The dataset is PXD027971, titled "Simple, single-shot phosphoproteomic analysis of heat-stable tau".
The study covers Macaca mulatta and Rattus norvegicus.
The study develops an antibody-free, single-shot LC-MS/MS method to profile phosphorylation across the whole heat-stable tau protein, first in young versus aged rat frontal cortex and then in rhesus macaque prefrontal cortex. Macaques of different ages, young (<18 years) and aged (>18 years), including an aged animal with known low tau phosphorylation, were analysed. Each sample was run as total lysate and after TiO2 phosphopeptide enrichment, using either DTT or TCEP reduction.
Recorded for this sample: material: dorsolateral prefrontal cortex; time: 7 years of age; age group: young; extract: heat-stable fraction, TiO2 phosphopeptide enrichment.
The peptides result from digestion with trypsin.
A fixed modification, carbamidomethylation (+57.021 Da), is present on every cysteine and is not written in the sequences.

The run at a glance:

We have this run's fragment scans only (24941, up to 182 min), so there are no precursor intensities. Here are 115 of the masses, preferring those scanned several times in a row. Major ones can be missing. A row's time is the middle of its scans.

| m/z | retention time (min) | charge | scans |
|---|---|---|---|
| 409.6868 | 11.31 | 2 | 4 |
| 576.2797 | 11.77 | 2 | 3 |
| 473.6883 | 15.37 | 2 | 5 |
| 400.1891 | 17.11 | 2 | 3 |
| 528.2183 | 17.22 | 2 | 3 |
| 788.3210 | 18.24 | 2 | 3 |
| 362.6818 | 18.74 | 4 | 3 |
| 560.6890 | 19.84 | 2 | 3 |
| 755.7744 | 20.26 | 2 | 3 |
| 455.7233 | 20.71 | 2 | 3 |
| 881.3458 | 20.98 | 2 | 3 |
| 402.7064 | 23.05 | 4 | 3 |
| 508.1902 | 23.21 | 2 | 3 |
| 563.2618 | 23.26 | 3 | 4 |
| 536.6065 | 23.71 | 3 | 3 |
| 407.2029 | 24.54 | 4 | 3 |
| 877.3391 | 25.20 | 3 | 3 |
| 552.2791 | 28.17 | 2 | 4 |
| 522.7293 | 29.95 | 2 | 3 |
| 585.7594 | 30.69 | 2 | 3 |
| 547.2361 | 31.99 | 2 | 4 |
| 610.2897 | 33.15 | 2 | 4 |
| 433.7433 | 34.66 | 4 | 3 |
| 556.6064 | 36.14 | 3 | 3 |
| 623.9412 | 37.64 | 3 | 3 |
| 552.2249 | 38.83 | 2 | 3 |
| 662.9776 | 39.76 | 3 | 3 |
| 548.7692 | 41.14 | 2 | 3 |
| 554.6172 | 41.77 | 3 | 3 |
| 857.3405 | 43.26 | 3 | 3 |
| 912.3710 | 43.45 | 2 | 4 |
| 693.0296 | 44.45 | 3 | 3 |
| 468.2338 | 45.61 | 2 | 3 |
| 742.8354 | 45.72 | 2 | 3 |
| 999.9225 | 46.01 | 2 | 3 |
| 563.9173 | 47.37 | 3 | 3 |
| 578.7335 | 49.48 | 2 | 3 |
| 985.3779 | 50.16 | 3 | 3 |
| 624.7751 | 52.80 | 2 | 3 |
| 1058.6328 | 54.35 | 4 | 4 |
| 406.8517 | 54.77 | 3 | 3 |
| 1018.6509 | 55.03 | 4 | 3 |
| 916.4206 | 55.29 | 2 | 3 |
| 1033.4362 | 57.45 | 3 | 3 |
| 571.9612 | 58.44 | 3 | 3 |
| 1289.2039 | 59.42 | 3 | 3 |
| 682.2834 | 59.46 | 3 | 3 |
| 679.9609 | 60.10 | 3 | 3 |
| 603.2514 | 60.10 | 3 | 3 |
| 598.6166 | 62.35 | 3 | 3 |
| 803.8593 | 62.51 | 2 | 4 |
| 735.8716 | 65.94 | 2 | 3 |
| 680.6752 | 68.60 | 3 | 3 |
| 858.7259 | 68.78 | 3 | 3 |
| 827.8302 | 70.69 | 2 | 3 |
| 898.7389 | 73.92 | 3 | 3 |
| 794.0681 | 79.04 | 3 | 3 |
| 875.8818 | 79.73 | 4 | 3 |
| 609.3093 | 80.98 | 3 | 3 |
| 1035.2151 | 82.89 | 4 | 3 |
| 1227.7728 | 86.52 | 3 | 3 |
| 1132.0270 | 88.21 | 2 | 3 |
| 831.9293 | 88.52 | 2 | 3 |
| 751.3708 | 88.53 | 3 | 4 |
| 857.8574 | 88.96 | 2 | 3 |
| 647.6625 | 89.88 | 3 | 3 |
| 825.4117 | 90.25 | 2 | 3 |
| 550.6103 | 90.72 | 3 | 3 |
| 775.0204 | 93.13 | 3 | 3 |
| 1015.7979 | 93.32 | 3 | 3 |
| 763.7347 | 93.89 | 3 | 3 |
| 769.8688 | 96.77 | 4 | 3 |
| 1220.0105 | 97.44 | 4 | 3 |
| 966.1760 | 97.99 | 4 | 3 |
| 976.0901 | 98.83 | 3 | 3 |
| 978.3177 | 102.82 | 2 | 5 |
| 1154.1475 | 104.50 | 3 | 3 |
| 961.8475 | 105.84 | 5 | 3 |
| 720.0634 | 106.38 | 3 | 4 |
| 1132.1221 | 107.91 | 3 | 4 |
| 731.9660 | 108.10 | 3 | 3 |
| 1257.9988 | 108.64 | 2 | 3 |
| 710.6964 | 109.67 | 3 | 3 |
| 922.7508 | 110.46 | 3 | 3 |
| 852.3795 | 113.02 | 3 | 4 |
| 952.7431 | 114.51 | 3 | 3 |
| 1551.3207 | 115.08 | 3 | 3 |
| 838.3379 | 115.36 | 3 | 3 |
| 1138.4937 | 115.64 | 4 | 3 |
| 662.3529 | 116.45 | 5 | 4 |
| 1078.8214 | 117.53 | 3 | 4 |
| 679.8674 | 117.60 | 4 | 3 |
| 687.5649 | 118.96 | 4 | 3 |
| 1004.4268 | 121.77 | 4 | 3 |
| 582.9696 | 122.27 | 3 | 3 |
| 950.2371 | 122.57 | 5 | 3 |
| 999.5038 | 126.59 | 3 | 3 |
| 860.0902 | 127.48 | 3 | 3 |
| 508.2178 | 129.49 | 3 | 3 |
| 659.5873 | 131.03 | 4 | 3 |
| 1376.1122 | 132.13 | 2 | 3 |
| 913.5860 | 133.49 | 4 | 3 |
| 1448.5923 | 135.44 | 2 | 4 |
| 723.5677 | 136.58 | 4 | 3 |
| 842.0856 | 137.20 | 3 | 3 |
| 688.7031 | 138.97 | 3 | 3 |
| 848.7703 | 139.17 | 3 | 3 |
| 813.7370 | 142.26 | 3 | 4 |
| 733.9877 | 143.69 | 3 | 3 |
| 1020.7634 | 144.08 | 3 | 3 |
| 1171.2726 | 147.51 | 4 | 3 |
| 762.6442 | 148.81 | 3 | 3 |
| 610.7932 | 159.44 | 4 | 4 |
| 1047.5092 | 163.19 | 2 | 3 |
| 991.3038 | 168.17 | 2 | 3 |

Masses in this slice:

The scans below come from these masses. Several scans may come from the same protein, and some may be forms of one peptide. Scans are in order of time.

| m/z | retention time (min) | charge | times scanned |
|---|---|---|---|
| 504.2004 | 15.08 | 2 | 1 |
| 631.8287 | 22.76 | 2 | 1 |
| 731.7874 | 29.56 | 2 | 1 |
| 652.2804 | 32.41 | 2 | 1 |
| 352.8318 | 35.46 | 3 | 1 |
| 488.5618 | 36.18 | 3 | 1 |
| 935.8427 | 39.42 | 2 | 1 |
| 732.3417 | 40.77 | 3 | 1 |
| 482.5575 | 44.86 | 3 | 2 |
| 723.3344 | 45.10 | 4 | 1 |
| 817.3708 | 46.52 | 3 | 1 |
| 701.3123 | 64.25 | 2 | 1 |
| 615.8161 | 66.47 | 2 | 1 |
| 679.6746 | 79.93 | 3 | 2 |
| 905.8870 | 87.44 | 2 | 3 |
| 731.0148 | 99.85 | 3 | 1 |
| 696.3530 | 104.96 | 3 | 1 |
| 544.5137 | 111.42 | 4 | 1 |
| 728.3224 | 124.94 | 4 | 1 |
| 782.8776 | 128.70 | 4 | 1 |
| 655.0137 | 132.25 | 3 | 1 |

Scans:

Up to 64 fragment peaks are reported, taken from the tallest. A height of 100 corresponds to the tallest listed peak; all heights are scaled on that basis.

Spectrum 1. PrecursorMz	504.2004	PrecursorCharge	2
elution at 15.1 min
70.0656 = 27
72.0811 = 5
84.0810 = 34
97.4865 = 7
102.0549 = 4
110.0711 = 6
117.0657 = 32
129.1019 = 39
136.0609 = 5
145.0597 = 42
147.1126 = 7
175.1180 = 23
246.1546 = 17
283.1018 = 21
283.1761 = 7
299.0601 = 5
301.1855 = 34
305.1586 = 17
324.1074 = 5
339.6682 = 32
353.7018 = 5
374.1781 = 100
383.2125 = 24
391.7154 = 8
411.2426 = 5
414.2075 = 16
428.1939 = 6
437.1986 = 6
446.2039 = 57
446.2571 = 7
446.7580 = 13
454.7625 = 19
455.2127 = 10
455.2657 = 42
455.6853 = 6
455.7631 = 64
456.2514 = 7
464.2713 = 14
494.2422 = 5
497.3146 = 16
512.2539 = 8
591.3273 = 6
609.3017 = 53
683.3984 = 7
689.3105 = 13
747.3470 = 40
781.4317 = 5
Ranked matches:
* SGSS[Phospho]PEHAR (confident, 98%)
Ion assignments:
70.07  immonium P
102.05  immonium E
110.07  immonium H
117.07  a2+
145.06  b2+
175.12  y1+
246.15  y2+
305.16  y5++
339.67  y6-H3PO4++
383.21  y3+
455.21  parent-H3PO4++
494.24  y4-H2O+
512.25  y4+
609.30  y5+

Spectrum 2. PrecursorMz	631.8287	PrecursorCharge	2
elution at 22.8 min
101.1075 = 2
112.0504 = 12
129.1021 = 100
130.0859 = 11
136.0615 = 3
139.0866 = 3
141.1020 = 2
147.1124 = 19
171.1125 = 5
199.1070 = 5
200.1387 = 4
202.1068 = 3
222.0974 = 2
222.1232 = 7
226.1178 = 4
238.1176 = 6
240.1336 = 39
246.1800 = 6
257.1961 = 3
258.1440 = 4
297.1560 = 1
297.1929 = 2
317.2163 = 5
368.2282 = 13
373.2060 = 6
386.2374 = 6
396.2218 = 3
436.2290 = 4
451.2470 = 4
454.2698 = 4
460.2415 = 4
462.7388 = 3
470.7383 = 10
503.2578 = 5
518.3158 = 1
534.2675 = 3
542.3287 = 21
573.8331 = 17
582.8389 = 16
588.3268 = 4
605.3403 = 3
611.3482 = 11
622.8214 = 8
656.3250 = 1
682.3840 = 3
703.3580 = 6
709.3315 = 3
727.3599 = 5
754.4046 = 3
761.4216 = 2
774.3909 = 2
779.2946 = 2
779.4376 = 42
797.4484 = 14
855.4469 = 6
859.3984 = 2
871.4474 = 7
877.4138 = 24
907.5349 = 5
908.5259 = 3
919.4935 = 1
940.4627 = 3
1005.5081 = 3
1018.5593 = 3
Ranked matches:
* EKKPAS[Phospho]PQAVK (confident, 99%)
Ion assignments:
101.11  immonium K
129.10  y1-H2O+
130.09  y1-NH3+
147.11  y1+
171.11  internal-AV
226.12  internal-PQ
240.13  b2-H2O+
246.18  y2+
257.20  internal-KK
258.14  b2+
297.16  internal-PQA
297.19  internal-KPA
317.22  y3+
368.23  b3-H2O+
386.24  b3+
396.22  internal-PQAV
454.27  y9-H3PO4++
503.26  y9++
518.32  y10-H3PO4++
542.33  y5+
582.84  parent-H3PO4++
611.35  y6-H3PO4+
622.82  parent-H2O++
682.38  y7-H3PO4+
709.33  y6+
779.44  y8-H3PO4+
859.40  y8-H2O+
877.41  y8+
907.53  y9-H3PO4+
919.49  b9-H3PO4+
1005.51  y9+
1018.56  b10-H3PO4+

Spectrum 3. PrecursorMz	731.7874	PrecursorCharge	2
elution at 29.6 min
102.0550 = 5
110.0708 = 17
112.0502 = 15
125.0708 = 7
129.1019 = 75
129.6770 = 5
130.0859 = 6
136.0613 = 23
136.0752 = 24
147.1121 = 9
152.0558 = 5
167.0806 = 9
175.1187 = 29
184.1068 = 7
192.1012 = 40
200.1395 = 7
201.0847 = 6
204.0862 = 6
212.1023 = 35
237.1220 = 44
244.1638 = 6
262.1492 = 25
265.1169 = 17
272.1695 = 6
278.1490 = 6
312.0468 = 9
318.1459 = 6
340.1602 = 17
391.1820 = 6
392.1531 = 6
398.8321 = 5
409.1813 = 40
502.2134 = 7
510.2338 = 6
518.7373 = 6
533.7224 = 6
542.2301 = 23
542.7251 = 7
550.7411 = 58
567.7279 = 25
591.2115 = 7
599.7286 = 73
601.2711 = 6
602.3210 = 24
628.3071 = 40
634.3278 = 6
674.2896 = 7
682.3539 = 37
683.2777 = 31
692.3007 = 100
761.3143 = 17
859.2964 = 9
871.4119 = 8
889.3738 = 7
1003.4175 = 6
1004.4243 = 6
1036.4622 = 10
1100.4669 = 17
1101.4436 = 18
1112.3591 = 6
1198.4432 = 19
Ranked matches:
* YTPNQS[Phospho]PGM[Oxidation]ESR (confident, 99%)
Ion assignments:
102.06  immonium E
136.08  immonium Y
175.12  y1+
184.11  internal-PN-CO
212.10  internal-PN
237.12  a2+
262.15  y2+
265.12  b2+
340.16  internal-PNQ
502.21  y9-H3PO4++
550.74  y10-H3PO4++
567.73  y10-CH4SO++
591.21  y10-NH3++
599.73  y10++
674.29  y6-H2O+
692.30  y6+
761.31  y7-H3PO4+
859.30  y7+
889.37  y8-H3PO4+
1003.42  y9-H3PO4+
1004.42  y9-H3PO4+ isotope
1100.47  y10-H3PO4+
1198.44  y10+

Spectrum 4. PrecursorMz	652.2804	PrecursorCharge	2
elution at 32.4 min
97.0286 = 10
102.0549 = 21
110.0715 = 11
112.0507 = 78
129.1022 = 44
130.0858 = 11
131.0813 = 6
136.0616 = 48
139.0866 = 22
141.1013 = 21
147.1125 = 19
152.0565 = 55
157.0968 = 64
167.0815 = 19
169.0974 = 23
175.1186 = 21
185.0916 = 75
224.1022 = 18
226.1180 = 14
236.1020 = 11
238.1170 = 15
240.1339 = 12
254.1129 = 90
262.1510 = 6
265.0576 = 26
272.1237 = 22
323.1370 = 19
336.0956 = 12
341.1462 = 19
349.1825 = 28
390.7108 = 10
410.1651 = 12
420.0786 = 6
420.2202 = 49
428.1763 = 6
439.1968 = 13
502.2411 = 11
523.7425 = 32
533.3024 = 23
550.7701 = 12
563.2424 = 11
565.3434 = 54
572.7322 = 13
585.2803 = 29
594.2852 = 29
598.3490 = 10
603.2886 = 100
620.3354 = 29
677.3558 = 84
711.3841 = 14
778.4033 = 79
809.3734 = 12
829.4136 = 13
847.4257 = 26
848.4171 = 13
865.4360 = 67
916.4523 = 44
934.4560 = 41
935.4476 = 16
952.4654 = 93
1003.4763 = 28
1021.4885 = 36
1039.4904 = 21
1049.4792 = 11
Ranked matches:
* SPSS[Phospho]STGSIASSR (doubtful, 35%)
* SPS[Phospho]SSTGSIASSR (doubtful, 30%)
* S[Phospho]PSSSTGSIASSR (doubtful, 30%)
The peaks do not settle the modification site.
Ion assignments for the first candidate:
157.10  a2+
167.08  b2-H2O+
175.12  y1+
185.09  b2+
254.11  b3-H2O+
262.15  y2+
272.12  b3+
341.15  b4-H3PO4+
349.18  y3+
420.22  y4+
428.18  b5-H3PO4+
533.30  y5+
603.29  parent-H3PO4++
620.34  y6+
677.36  y7+
778.40  y8+
847.43  y9-H2O+
848.42  y9-NH3+
865.44  y9+
934.46  y10-H3PO4+
1021.49  y11-H3PO4+

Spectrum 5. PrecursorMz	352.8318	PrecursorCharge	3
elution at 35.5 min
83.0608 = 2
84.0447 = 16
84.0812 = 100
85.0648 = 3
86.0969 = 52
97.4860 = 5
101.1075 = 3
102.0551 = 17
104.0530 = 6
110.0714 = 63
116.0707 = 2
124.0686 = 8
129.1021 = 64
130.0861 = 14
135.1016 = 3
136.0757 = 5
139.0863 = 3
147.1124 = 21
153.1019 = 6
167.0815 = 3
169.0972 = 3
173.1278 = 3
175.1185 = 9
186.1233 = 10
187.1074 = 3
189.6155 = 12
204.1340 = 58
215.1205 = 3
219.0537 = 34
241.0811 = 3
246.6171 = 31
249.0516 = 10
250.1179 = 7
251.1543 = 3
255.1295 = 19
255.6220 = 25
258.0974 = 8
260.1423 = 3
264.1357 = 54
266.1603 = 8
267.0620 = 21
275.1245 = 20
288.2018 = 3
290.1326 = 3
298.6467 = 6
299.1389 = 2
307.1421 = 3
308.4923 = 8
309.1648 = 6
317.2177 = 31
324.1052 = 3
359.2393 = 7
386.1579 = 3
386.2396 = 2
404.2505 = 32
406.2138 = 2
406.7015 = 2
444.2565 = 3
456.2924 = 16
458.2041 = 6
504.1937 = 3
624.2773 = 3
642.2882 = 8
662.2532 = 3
Ranked matches:
* KMES[Phospho]PSLGK (confident, 99%)
Ion assignments:
84.04  immonium E-H2O
84.08  immonium K-NH3
86.10  immonium L/I
101.11  a1+
102.06  immonium E
104.05  immonium M
129.10  y1-H2O+
130.09  y1-NH3+
147.11  y1+
186.12  y2-H2O+
187.11  y2-NH3+
204.13  y2+
251.15  y5++
260.14  b2+
317.22  y3+
386.24  y4-H2O+
404.25  y4+
406.70  b8-H3PO4++
458.20  b4-H3PO4+
642.29  b6-H3PO4+

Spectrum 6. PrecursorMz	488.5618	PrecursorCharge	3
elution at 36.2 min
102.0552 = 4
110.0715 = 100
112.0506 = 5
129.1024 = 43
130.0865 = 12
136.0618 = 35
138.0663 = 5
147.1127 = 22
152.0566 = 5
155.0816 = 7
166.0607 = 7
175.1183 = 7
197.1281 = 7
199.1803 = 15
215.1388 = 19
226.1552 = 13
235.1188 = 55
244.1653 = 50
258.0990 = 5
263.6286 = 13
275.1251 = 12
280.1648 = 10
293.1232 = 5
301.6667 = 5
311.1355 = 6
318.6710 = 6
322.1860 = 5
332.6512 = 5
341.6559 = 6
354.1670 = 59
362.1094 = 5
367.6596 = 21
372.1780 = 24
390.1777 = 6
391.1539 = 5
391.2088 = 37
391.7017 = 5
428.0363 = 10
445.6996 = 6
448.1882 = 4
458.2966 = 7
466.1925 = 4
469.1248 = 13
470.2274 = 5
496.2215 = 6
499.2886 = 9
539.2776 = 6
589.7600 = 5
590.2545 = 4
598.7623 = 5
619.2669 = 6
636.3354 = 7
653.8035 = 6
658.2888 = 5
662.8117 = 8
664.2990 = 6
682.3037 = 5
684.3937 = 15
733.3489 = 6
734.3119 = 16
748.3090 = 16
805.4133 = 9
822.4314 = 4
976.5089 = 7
Ranked matches:
* HPHPGSS[Phospho]PETLPK (tentative, 60%)
* HPHPGS[Phospho]SPETLPK (doubtful, 35%)
The peaks do not settle the modification site.
Ion assignments for the first candidate:
102.06  immonium E
110.07  immonium H
129.10  y1-H2O+
130.09  y1-NH3+
147.11  y1+
155.08  internal-PG
197.13  internal-TL-H2O
215.14  internal-TL
226.16  y2-H2O+
235.12  b2+
244.17  y2+
263.63  b5++
341.66  b7-H3PO4++
354.17  b3-H2O+
372.18  b3+
458.30  y4+
682.30  b7-H3PO4+
684.39  y6+

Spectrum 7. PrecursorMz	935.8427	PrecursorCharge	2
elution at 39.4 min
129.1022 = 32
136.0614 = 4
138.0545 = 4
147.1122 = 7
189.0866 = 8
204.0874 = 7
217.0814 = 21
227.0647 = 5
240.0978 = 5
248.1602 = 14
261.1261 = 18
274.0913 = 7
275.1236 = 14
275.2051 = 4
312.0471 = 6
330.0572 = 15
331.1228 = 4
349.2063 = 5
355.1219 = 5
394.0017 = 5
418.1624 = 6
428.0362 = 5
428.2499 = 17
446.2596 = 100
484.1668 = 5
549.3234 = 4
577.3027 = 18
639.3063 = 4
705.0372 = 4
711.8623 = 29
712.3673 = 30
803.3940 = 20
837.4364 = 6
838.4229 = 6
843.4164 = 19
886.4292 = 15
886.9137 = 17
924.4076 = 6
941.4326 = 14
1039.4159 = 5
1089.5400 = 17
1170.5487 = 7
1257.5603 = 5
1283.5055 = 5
Ranked matches:
* SENSSTQS[Phospho]S[Phospho]PEMPTTK (leaning, 70%)
* SENSS[Phospho]TQSS[Phospho]PEMPTTK (doubtful, 15%)
* SENSST[Phospho]QSS[Phospho]PEMPTTK (doubtful, 5%)
The peaks do not settle the modification site.
Ion assignments for the first candidate:
129.10  y1-H2O+
147.11  y1+
189.09  a2+
217.08  b2+
248.16  y2+
331.12  b3+
349.21  y3+
428.25  y4-H2O+
446.26  y4+
577.30  y5+
803.39  y7+
1039.42  y9-H3PO4+

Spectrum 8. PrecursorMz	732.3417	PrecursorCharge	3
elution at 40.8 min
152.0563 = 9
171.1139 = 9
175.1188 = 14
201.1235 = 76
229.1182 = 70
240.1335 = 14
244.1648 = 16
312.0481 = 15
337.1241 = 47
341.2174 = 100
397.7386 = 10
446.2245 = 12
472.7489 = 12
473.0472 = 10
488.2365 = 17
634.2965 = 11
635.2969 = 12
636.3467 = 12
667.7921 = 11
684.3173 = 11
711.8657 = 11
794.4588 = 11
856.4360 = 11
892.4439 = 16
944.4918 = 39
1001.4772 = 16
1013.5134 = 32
Ranked matches:
* VELGQNGEEKS[Phospho]PPNASHPPK (fairly confident, 90%)
Ion assignments:
171.11  y3++
201.12  a2+
229.12  b2+
244.16  y2+
341.22  y3+
472.75  y9++
636.35  y6+
944.49  y9+
1013.51  y10-H3PO4+

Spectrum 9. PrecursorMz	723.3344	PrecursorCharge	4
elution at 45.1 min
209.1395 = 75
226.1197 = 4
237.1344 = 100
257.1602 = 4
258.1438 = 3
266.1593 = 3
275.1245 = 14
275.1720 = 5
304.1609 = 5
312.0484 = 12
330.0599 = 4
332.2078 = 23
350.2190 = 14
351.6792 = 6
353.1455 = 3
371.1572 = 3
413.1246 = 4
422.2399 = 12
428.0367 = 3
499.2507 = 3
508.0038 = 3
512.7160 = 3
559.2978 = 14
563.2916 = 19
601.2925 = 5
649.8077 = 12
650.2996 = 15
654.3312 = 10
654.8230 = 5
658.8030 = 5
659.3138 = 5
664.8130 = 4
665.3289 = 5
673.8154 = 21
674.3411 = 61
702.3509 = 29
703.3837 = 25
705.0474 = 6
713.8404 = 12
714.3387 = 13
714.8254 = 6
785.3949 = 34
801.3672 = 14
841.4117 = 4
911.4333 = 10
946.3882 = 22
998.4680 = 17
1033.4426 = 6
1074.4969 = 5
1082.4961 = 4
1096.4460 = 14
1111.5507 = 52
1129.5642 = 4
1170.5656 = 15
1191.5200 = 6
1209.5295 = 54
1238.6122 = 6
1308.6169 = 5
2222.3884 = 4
Ranked matches:
* HPHPGSS[Phospho]PETLPKHVLSGS[Phospho]PEHFQK (tentative, 60%)
* HPHPGS[Phospho]SPETLPKHVLSGS[Phospho]PEHFQK (doubtful, 15%)
* HPHPGSSPET[Phospho]LPKHVLSGS[Phospho]PEHFQK (doubtful, 5%)
The peaks do not settle the modification site.
Ion assignments for the first candidate:
257.16  y2-H2O+
258.14  y2-NH3+
275.17  y2+
350.22  internal-HVL
422.24  y3+
559.30  y4+
674.34  b13-H3PO4++
714.83  b13-NH3++
785.39  y6+
911.43  y8-H3PO4+
998.47  y9-H3PO4+
1096.45  y9+
1111.55  y10-H3PO4+
1191.52  y10-H2O+
1209.53  y10+

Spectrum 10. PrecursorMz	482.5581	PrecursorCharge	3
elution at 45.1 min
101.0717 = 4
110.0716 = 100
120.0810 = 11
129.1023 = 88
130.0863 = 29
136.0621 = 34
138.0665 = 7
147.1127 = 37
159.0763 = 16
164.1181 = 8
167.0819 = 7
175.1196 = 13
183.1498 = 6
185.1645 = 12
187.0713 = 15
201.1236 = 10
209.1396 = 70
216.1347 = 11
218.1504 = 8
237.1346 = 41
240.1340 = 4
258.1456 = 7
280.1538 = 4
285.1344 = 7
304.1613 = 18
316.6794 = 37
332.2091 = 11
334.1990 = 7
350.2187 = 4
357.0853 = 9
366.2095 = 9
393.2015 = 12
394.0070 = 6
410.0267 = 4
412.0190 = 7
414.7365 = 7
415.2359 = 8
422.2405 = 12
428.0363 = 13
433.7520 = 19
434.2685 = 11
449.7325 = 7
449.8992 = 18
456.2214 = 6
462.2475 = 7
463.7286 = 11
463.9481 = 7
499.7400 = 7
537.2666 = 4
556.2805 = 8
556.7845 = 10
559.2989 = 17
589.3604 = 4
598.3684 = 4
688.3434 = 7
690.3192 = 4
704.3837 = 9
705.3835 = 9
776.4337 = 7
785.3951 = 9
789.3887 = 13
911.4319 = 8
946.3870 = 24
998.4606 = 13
Ranked matches:
* HVLSGS[Phospho]PEHFQK (fairly confident, 95%)
Ion assignments:
101.07  immonium Q
110.07  immonium H
120.08  immonium F
129.10  y1-H2O+
130.09  y1-NH3+
147.11  y1+
201.12  internal-LS
209.14  a2+
237.13  b2+
258.15  y2-NH3+
280.15  y4++
285.13  internal-HF
332.21  b3-H2O+
350.22  b3+
393.20  y6++
422.24  y3+
449.90  parent-H3PO4+++
456.22  y8-H3PO4++
463.73  b9-H3PO4++
499.74  y9-H3PO4++
537.27  b10-H3PO4++
556.28  y10-H3PO4++
556.78  y10-H3PO4++ isotope
559.30  y4+
688.34  y5+
785.40  y6+
789.39  b8-H3PO4+
911.43  y8-H3PO4+

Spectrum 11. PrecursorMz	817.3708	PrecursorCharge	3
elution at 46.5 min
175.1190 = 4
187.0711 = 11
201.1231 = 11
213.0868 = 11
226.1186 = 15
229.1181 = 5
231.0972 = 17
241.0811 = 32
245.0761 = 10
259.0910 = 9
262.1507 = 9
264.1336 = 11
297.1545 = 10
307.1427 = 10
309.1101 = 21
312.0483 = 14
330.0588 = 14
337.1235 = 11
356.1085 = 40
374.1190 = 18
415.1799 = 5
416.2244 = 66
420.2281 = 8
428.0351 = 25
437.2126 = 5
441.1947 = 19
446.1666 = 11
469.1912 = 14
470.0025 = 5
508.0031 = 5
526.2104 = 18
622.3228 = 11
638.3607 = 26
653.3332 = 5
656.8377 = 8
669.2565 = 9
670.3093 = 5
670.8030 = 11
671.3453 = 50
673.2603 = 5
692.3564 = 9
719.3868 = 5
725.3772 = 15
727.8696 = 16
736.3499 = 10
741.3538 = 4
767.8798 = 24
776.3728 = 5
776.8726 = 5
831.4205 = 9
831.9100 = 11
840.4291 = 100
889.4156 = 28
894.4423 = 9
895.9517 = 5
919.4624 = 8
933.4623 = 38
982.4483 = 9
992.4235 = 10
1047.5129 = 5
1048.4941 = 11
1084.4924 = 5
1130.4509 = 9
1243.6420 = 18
Ranked matches:
* EEDLGEPQAAS[Phospho]PQHRPAHLCK (confident, 99%)
Ion assignments:
187.07  internal-GE
201.12  internal-DL-CO
226.12  internal-PQ
229.12  internal-DL
231.10  a2+
241.08  b2-H2O+
245.08  internal-ED
259.09  b2+
297.15  internal-PQA
307.14  y2+
356.11  b3-H2O+
374.12  b3+
415.18  internal-EDLG
420.23  y3+
469.19  b4-H2O+
526.21  b5-H2O+
622.32  y10++
656.84  y11-H3PO4++
673.26  b6+
692.36  y12-H3PO4++
725.38  y6+
727.87  y13-H3PO4++
741.35  y12++
776.87  y13++
840.43  y15-H3PO4++
889.42  y15++
933.46  y17-H3PO4++
982.45  y17++
1047.51  y19-H3PO4++
1243.64  y10+

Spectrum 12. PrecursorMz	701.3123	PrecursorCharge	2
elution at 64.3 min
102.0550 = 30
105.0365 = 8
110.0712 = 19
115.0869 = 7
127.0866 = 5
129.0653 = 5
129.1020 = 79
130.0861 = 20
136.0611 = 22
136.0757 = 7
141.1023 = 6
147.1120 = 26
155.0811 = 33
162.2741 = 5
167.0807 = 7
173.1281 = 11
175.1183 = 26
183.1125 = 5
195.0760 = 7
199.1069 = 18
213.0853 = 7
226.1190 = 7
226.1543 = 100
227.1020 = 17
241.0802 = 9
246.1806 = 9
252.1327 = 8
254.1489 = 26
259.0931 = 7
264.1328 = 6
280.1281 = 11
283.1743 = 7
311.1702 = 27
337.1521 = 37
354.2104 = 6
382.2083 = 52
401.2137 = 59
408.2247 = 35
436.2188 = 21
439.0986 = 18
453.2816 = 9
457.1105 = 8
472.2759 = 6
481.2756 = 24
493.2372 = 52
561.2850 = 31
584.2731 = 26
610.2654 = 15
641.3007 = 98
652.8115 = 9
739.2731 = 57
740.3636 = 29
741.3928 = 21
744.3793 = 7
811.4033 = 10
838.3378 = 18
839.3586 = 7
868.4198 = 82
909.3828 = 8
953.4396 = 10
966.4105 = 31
Ranked matches:
* [Gln->pyro-Glu]-QAPGVGAVGGGS[Phospho]PER (confident, 99%)
Ion assignments:
102.06  immonium E
129.07  internal-GA
155.08  a2+
175.12  y1+
199.11  internal-PE-CO
226.12  internal-APG
227.10  internal-PE
252.13  a3+
254.15  internal-PGV
280.13  b3+
311.17  internal-PGVG
337.15  b4+
382.21  internal-PGVGA
401.21  y3+
408.22  a5+
436.22  b5+
481.28  internal-PGVGAV
493.24  b6+
561.29  y13-H3PO4++
584.27  y6-H3PO4+
610.27  y13++
641.30  y7-H3PO4+
739.27  y7+
740.36  y8-H3PO4+
811.40  y9-H3PO4+
838.34  y8+
868.42  y10-H3PO4+
909.38  y9+
966.41  y10+

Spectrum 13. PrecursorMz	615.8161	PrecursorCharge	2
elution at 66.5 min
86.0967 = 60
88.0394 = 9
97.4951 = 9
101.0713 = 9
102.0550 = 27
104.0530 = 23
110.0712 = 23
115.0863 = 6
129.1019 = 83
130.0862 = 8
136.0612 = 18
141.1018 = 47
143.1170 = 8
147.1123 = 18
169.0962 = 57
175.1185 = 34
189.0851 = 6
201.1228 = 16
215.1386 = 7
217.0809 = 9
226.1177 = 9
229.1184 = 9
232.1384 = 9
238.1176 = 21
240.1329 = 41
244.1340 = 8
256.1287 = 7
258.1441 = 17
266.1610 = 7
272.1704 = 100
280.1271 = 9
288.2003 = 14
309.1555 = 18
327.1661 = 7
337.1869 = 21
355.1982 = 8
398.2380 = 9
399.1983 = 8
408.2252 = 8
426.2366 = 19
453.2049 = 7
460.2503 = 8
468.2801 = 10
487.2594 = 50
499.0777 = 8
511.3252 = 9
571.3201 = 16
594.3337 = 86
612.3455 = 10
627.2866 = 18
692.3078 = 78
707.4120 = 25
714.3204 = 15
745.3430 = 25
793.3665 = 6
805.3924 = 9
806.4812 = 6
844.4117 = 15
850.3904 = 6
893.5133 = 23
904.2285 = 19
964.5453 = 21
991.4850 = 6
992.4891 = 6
Ranked matches:
* APASVLPAAT[Phospho]PR (confident, 99%)
Ion assignments:
86.10  immonium L/I
141.10  a2+
169.10  b2+
175.12  y1+
238.12  internal-PAS-H2O
240.13  b3+
256.13  internal-PAS
258.14  internal-ASV
272.17  y2+
309.16  b4-H2O+
327.17  b4+
355.20  internal-PASV
398.24  a5+
408.23  b5-H2O+
426.24  b5+
468.28  internal-PASVL
594.33  y6-H3PO4+
692.31  y6+
707.41  b8+
805.39  y7+
806.48  y8-H3PO4+
893.51  y9-H3PO4+
964.55  y10-H3PO4+
991.49  y9+
992.49  y9+ isotope

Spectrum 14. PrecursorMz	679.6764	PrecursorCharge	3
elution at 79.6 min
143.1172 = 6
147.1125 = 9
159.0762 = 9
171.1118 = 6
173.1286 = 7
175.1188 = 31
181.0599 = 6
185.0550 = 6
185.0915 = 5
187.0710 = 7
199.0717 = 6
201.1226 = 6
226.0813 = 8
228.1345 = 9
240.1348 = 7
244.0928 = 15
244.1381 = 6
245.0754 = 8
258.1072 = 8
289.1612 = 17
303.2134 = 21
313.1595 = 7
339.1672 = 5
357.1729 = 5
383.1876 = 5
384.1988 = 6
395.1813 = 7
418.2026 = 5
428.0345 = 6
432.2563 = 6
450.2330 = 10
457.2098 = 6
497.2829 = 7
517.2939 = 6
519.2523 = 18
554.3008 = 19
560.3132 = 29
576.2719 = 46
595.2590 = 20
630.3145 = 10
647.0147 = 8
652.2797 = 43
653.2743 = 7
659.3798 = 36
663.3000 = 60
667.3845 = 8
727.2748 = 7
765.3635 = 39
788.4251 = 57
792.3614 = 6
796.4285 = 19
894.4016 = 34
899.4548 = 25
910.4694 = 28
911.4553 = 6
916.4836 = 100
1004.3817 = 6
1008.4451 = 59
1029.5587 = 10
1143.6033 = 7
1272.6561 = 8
Ranked matches:
* RSS[Phospho]AIGIENIQEVQEKR (leaning, 80%)
* RS[Phospho]SAIGIENIQEVQEKR (doubtful, 20%)
The peaks do not settle the modification site.
Ion assignments for the first candidate:
143.12  internal-IG-CO
171.11  internal-IG
175.12  y1+
226.08  internal-EN-H2O
228.13  internal-NI
244.09  internal-EN
244.14  b2+
258.11  internal-QE
303.21  y2+
313.16  b3-H3PO4+
339.17  internal-IEN-H2O
357.17  internal-IEN
383.19  b7++
384.20  b4-H3PO4+
432.26  y3+
450.23  y7-NH3++
497.28  b5-H3PO4+
554.30  b6-H3PO4+
560.31  y4+
595.26  b5+
647.01  parent-H3PO4+++
652.28  b6+
659.38  y5+
667.38  b7-H3PO4+
765.36  b7+
788.43  y6+
796.43  b8-H3PO4+
894.40  b8+
899.45  y7-NH3+
910.47  b9-H3PO4+
916.48  y7+
1008.45  b9+
1029.56  y8+
1143.60  y9+
1272.66  y10+

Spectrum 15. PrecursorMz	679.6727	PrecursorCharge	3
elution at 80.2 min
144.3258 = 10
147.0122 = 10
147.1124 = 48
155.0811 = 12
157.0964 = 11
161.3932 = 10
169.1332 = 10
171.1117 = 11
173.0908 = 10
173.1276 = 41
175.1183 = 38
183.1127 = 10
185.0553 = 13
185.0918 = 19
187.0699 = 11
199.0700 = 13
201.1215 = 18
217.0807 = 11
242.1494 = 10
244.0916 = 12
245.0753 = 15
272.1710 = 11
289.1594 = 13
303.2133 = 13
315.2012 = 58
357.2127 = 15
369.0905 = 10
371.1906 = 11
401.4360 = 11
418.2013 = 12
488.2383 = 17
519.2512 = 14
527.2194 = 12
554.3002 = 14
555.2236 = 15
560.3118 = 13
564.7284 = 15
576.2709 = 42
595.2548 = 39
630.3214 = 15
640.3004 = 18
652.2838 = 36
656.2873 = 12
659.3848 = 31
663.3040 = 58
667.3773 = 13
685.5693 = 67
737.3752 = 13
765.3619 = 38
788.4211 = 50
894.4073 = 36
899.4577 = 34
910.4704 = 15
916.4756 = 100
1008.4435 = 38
Ranked matches:
* RSS[Phospho]AIGIENIQEVQEKR (tentative, 50%)
* RS[Phospho]SAIGIENIQEVQEKR (tentative, 45%)
The peaks do not settle the modification site.
Ion assignments for the first candidate:
171.11  internal-IG
175.12  y1+
242.15  internal-IQ
244.09  internal-EN
303.21  y2+
371.19  internal-IQE
554.30  b6-H3PO4+
560.31  y4+
595.25  b5+
652.28  b6+
659.38  y5+
667.38  b7-H3PO4+
765.36  b7+
788.42  y6+
894.41  b8+
899.46  y7-NH3+
910.47  b9-H3PO4+
916.48  y7+
1008.44  b9+

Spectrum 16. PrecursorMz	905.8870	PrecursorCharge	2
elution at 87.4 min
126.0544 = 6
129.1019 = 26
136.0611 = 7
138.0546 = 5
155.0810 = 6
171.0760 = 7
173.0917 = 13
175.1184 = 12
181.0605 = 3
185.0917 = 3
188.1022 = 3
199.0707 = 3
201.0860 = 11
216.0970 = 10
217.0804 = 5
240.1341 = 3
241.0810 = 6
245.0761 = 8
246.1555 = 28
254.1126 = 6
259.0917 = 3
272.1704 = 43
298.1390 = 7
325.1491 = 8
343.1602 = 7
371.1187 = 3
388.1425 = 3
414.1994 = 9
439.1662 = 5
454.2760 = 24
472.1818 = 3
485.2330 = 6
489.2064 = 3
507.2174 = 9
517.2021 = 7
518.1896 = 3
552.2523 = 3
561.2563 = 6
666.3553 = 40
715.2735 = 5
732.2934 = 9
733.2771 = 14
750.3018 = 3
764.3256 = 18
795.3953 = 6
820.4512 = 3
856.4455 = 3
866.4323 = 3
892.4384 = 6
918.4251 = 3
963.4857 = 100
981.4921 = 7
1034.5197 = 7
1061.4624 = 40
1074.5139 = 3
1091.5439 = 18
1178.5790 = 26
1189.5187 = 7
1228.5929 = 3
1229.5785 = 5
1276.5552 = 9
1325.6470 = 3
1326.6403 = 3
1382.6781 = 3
Ranked matches:
* NTN[Deamidated]GFSGAPAEPDLS[Phospho]PR (leaning, 80%)
* N[Deamidated]TNGFSGAPAEPDLS[Phospho]PR (doubtful, 10%)
Ion assignments for the first candidate:
173.09  internal-AE-CO
175.12  y1+
188.10  a2+
199.07  b2-NH3+
201.09  internal-AE
216.10  b2+
217.08  internal-TN[Deamidated]
240.13  internal-APA
272.17  y2+
298.14  internal-PAE
371.12  b4-NH3+
388.14  b4+
439.17  y3+
454.28  y4-H3PO4+
517.20  b5-H2O+
518.19  b5-NH3+
552.25  y4+
666.36  y6-H3PO4+
732.29  b8-H2O+
733.28  b8-NH3+
750.30  b8+
764.33  y6+
795.40  y7-H3PO4+
866.43  y8-H3PO4+
963.49  y9-H3PO4+
1034.52  y10-H3PO4+
1061.46  y9+
1091.54  y11-H3PO4+
1178.58  y12-H3PO4+
1189.52  y11+
1276.56  y12+
1325.65  y13-H3PO4+
1326.64  y13-H3PO4+ isotope

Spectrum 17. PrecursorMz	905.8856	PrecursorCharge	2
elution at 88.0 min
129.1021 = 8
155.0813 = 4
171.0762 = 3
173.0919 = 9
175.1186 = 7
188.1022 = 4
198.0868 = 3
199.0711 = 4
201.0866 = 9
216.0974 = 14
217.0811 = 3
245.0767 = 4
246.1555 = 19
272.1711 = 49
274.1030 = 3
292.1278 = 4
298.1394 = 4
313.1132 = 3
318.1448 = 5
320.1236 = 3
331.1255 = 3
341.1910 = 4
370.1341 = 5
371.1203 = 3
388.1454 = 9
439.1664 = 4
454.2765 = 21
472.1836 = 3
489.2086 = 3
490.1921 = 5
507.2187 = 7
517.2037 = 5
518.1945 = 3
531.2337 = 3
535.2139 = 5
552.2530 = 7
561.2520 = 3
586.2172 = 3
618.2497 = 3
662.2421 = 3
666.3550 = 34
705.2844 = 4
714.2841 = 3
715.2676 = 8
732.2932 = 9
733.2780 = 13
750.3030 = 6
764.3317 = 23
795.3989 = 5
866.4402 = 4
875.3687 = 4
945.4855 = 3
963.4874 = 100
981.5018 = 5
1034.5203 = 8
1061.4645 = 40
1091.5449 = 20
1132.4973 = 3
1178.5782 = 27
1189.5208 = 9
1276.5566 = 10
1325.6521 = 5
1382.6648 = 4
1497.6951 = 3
Ranked matches:
* NTN[Deamidated]GFSGAPAEPDLS[Phospho]PR (fairly confident, 90%)
Ion assignments:
173.09  internal-AE-CO
175.12  y1+
188.10  a2+
198.09  b2-H2O+
199.07  b2-NH3+
201.09  internal-AE
216.10  b2+
217.08  internal-TN[Deamidated]
272.17  y2+
274.10  internal-TN[Deamidated]G
292.13  internal-GFS
298.14  internal-PAE
313.11  b3-H2O+
320.12  internal-N[Deamidated]GF
331.13  b3+
341.19  y3-H3PO4+
370.13  b4-H2O+
371.12  b4-NH3+
388.15  b4+
439.17  y3+
454.28  y4-H3PO4+
507.22  a5+
517.20  b5-H2O+
531.23  y9++
535.21  b5+
552.25  y4+
662.24  b7-NH3+
666.36  y6-H3PO4+
732.29  b8-H2O+
733.28  b8-NH3+
750.30  b8+
764.33  y6+
795.40  y7-H3PO4+
866.44  y8-H3PO4+
875.37  y7-H2O+
963.49  y9-H3PO4+
1034.52  y10-H3PO4+
1061.46  y9+
1091.54  y11-H3PO4+
1132.50  y10+
1178.58  y12-H3PO4+
1189.52  y11+
1276.56  y12+
1325.65  y13-H3PO4+
1382.66  y14-H3PO4+
1497.70  y15-H3PO4+

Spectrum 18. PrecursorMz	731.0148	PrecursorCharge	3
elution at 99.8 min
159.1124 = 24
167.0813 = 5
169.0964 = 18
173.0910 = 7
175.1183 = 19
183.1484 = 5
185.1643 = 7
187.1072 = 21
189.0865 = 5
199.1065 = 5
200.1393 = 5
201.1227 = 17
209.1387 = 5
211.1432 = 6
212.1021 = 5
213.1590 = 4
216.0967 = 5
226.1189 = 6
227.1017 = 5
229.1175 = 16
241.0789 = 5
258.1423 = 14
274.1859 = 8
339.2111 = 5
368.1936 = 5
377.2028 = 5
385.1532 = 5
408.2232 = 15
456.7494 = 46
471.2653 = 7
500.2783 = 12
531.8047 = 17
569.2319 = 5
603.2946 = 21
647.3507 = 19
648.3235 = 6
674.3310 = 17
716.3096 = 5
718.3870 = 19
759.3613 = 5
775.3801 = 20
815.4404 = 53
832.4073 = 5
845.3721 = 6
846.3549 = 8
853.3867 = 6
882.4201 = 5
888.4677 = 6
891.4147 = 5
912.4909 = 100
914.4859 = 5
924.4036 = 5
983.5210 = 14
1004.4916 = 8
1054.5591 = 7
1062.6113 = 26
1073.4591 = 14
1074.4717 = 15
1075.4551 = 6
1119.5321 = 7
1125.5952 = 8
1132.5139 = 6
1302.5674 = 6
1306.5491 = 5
Ranked matches:
* SVATGPM[Oxidation]T[Phospho]PQAAAPPAFPEVR (fairly confident, 90%)
* SVAT[Phospho]GPM[Oxidation]TPQAAAPPAFPEVR (doubtful, 5%)
The peaks do not settle the modification site.
Ion assignments for the first candidate:
159.11  a2+
169.10  b2-H2O+
173.09  internal-AT
175.12  y1+
187.11  b2+
199.11  internal-PE-CO
201.12  internal-EV-CO
226.12  internal-PQ
227.10  internal-PE
229.12  internal-EV
258.14  b3+
274.19  y2+
368.19  internal-PQAA
408.22  y7++
456.75  y8++
500.28  y4+
647.35  y5+
718.39  y6+
815.44  y7+
912.49  y8+
983.52  y9+
1054.56  y10+
1073.46  b11-CH4SO+
1074.47  b11-CH4SO+ isotope
1125.60  y11+

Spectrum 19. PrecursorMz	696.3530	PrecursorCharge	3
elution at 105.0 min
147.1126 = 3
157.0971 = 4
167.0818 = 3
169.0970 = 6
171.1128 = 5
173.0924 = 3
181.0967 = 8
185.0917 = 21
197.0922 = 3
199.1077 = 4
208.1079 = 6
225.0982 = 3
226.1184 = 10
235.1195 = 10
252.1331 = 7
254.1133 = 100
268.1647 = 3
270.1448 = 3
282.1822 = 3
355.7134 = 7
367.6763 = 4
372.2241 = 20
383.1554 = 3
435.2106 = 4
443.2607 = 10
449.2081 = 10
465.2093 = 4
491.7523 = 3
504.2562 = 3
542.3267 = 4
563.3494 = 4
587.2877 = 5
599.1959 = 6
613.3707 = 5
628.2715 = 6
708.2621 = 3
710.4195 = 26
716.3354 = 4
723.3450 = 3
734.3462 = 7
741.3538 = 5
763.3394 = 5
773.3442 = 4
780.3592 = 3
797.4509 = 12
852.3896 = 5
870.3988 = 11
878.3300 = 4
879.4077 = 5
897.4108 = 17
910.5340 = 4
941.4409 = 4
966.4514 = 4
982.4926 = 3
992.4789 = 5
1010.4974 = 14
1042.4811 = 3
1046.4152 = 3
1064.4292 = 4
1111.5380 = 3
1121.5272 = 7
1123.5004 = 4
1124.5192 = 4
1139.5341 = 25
Ranked matches:
* LNS[Phospho]PTDSTPALLSPAVAPQK (tentative, 60%)
* LNSPTDST[Phospho]PALLSPAVAPQK (doubtful, 20%)
* LNSPTDS[Phospho]TPALLSPAVAPQK (doubtful, 10%)
* LNSPT[Phospho]DSTPALLSPAVAPQK (doubtful, 5%)
The peaks do not settle the modification site.
Ion assignments for the first candidate:
147.11  y1+
252.13  internal-TPA-H2O
268.16  internal-PAV
270.14  internal-TPA
282.18  internal-PAL
355.71  y7++
372.22  y3+
443.26  y4+
542.33  y5+
613.37  y6+
708.26  b6+
710.42  y7+
797.45  y8+
878.33  b8-H2O+
910.53  y9+
966.45  b10-H3PO4+
1046.42  b10-H2O+
1064.43  b10+

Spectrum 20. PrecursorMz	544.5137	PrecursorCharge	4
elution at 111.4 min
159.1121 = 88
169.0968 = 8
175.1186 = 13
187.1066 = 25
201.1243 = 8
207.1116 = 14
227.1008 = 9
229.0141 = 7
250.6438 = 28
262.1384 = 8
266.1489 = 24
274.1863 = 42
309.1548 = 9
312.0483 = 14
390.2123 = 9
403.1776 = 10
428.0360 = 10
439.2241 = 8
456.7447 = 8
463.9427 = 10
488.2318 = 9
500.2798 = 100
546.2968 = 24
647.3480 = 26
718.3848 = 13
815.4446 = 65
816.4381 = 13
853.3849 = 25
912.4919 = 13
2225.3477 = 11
Relative to scan 18, the neutral mass is about 16.00 Da lighter. The peaks in common include scan 18's y1+, y2+, y4+, y5+, y6+, y7+, y8+ and y8++.
Ranked matches:
* SVATGPMT[Phospho]PQAAAPPAFPEVR (leaning, 70%)
* SVAT[Phospho]GPMTPQAAAPPAFPEVR (doubtful, 15%)
The peaks do not settle the modification site.
Ion assignments for the first candidate:
159.11  a2+
169.10  b2-H2O+
175.12  y1+
187.11  b2+
227.10  internal-PE
250.64  y4++
266.15  internal-APP
274.19  y2+
456.74  y8++
500.28  y4+
647.35  y5+
718.38  y6+
815.44  y7+
912.49  y8+

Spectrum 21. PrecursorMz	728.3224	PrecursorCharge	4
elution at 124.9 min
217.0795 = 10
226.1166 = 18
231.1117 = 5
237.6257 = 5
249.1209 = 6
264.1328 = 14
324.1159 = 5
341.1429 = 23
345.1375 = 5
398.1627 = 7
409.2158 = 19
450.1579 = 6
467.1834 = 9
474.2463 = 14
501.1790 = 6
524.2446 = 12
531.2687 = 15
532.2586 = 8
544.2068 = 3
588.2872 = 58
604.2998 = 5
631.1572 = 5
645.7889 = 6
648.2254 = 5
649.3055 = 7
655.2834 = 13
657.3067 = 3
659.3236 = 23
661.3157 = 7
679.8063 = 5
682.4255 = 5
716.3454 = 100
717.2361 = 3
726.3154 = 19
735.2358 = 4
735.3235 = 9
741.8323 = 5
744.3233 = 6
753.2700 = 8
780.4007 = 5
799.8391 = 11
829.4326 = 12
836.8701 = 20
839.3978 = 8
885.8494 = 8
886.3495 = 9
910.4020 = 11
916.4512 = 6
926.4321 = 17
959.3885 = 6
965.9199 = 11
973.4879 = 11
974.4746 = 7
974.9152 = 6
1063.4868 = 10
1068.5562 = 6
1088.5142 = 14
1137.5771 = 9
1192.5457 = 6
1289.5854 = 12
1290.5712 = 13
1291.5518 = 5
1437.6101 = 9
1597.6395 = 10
Ranked matches:
* DSS[Phospho]PPGPRPTAFFCPQDGSLGAGGPAMR (tentative, 60%)
* DS[Phospho]SPPGPRPTAFFCPQDGSLGAGGPAMR (doubtful, 20%)
* DSSPPGPRPT[Phospho]AFFCPQDGSLGAGGPAMR (doubtful, 5%)
The peaks do not settle the modification site.
Ion assignments for the first candidate:
226.12  internal-PQ
237.63  y4++
341.14  internal-PQD
398.16  internal-PQDG
474.25  y4+
531.27  y5+
588.29  y6+
645.79  b12++
657.31  y14++
659.32  y7+
716.35  y8+
829.43  y9+
916.45  y10+
973.49  y11+
974.47  b10-H3PO4+
1088.51  y12+
1192.55  b12-H3PO4+
1290.57  b12+
1437.61  b13+
1597.64  b14+

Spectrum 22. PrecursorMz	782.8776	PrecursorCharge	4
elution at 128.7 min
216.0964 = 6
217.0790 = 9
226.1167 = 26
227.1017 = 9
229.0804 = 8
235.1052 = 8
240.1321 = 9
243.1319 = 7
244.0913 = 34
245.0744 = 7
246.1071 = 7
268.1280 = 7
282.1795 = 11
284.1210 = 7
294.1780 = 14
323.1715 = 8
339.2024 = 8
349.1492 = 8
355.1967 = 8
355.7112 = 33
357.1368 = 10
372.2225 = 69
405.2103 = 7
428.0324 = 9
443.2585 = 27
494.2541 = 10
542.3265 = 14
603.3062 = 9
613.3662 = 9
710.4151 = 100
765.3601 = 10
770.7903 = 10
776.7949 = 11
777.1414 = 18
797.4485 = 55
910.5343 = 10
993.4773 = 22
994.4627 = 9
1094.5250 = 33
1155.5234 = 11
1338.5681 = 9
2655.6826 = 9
Ranked matches:
* NSFSFSDEKLNS[Phospho]PTDSTPALLSPAVAPQK (tentative, 45%)
* NSFSFSDEKLNSPTDST[Phospho]PALLSPAVAPQK (doubtful, 25%)
* NSFSFSDEKLNSPTDS[Phospho]TPALLSPAVAPQK (doubtful, 10%)
The peaks do not settle the modification site.
Ion assignments for the first candidate:
217.08  internal-TD
226.12  internal-PQ
235.11  internal-SF
245.07  internal-DE
282.18  internal-PAL
339.20  internal-PAVA
349.15  b3+
355.20  y3-NH3+
355.71  y7++
372.22  y3+
443.26  y4+
542.33  y5+
613.37  y6+
710.42  y7+
797.45  y8+
910.53  y9+
1155.52  b10+

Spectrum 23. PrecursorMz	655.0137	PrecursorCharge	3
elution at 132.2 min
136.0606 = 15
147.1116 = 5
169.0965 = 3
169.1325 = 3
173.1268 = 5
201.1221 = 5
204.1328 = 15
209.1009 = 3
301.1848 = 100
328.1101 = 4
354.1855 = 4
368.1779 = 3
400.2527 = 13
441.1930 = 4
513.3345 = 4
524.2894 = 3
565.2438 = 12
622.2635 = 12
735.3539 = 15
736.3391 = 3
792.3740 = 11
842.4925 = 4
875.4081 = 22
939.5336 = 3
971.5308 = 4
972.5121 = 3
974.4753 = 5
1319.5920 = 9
Ranked matches:
* RGS[Phospho]AIGIGTVEESLIVPGK (confident, 99%)
Ion assignments:
147.11  y1+
173.13  internal-TV-CO
201.12  internal-TV
204.13  y2+
301.18  y3+
354.19  b4-H3PO4+
368.18  b7++
400.25  y4+
513.33  y5+
524.29  b6-H3PO4+
565.24  b5+
622.26  b6+
735.35  b7+
792.37  b8+
842.49  y8+
875.41  b9-H2O+
971.53  y9+
974.48  b10-H2O+
1319.59  b13-H2O+

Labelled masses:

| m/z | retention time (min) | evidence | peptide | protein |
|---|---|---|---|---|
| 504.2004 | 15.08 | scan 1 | SGSS[Phospho]PEHAR | CCDC85A |
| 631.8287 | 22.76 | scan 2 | EKKPAS[Phospho]PQAVK | GPRIN3 |
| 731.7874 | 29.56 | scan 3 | YTPNQS[Phospho]PGM[Oxidation]ESR | GPRIN1 |
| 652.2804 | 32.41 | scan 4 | SPSS[Phospho]STGSIASSR (site uncertain) | ADAM metallopeptidase domain 22 (G7MLY3) |
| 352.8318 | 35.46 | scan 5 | KMES[Phospho]PSLGK | GPRIN1 |
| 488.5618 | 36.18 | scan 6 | HPHPGSS[Phospho]PETLPK (site uncertain) | CCDC85A |
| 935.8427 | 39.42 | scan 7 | SENSSTQS[Phospho]S[Phospho]PEMPTTK (site uncertain) | RAP1GAP |
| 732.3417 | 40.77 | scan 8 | VELGQNGEEKS[Phospho]PPNASHPPK | RCSD1 |
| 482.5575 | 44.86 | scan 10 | HVLSGS[Phospho]PEHFQK | CCDC85A |
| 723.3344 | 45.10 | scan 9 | HPHPGSS[Phospho]PETLPKHVLSGS[Phospho]PEHFQK (site uncertain) | CCDC85A |
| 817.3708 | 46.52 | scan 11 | EEDLGEPQAAS[Phospho]PQHRPAHLCK | GPRIN3 |
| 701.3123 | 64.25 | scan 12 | [Gln->pyro-Glu]-QAPGVGAVGGGS[Phospho]PER | OTUD5 |
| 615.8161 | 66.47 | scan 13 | APASVLPAAT[Phospho]PR | PRKAR2A |
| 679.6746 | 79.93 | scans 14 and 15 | RSS[Phospho]AIGIENIQEVQEKR (site uncertain) | RAP1GAP |
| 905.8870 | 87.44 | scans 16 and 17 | NTN[Deamidated]GFSGAPAEPDLS[Phospho]PR | GPRIN3 |
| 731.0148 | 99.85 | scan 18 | SVATGPM[Oxidation]T[Phospho]PQAAAPPAFPEVR (site uncertain) | GPRIN1 |
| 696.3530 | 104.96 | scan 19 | LNS[Phospho]PTDSTPALLSPAVAPQK (site uncertain) | RGCC |
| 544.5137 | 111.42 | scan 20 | SVATGPMT[Phospho]PQAAAPPAFPEVR (site uncertain) | GPRIN1 |
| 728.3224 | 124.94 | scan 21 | DSS[Phospho]PPGPRPTAFFCPQDGSLGAGGPAMR (site uncertain) | GPRIN1 |
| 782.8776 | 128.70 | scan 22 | NSFSFSDEKLNS[Phospho]PTDSTPALLSPAVAPQK (site uncertain) | RGCC |
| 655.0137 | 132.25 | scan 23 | RGS[Phospho]AIGIGTVEESLIVPGK | RAP1GAP |

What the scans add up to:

- Scans 1, 6, 9 and 10: 4 peptides of Coiled-coil domain containing 85A (CCDC85A, A0A1D5QUR1). These scans cover residues 292-316 and 319-327 of its 592 residues.
- Scans 2, 11, 16 and 17: 3 peptides of GPRIN family member 3 (GPRIN3, A0A5F7ZUZ2). These scans cover residues 22-59 and 537-547 of its 776 residues.
- Scans 3, 5, 18, 20 and 21: 4 peptides of G protein-regulated inducer of neurite outgrowth 1 (GPRIN1, H9FPJ5). These scans cover residues 16-43, 59-70, 702-710 and 875-895 of its 1013 residues.
- Scans 7, 14, 15 and 23: 3 peptides of RAP1 GTPase activating protein (RAP1GAP, A0A5F7ZVV4). These scans cover residues 655-673, 687-703 and 724-739 of its 853 residues.
- Scans 19 and 22: 2 peptides of Regulator of cell cycle (RGCC, F6PM60). These scans cover residues 86-114 of its 162 residues.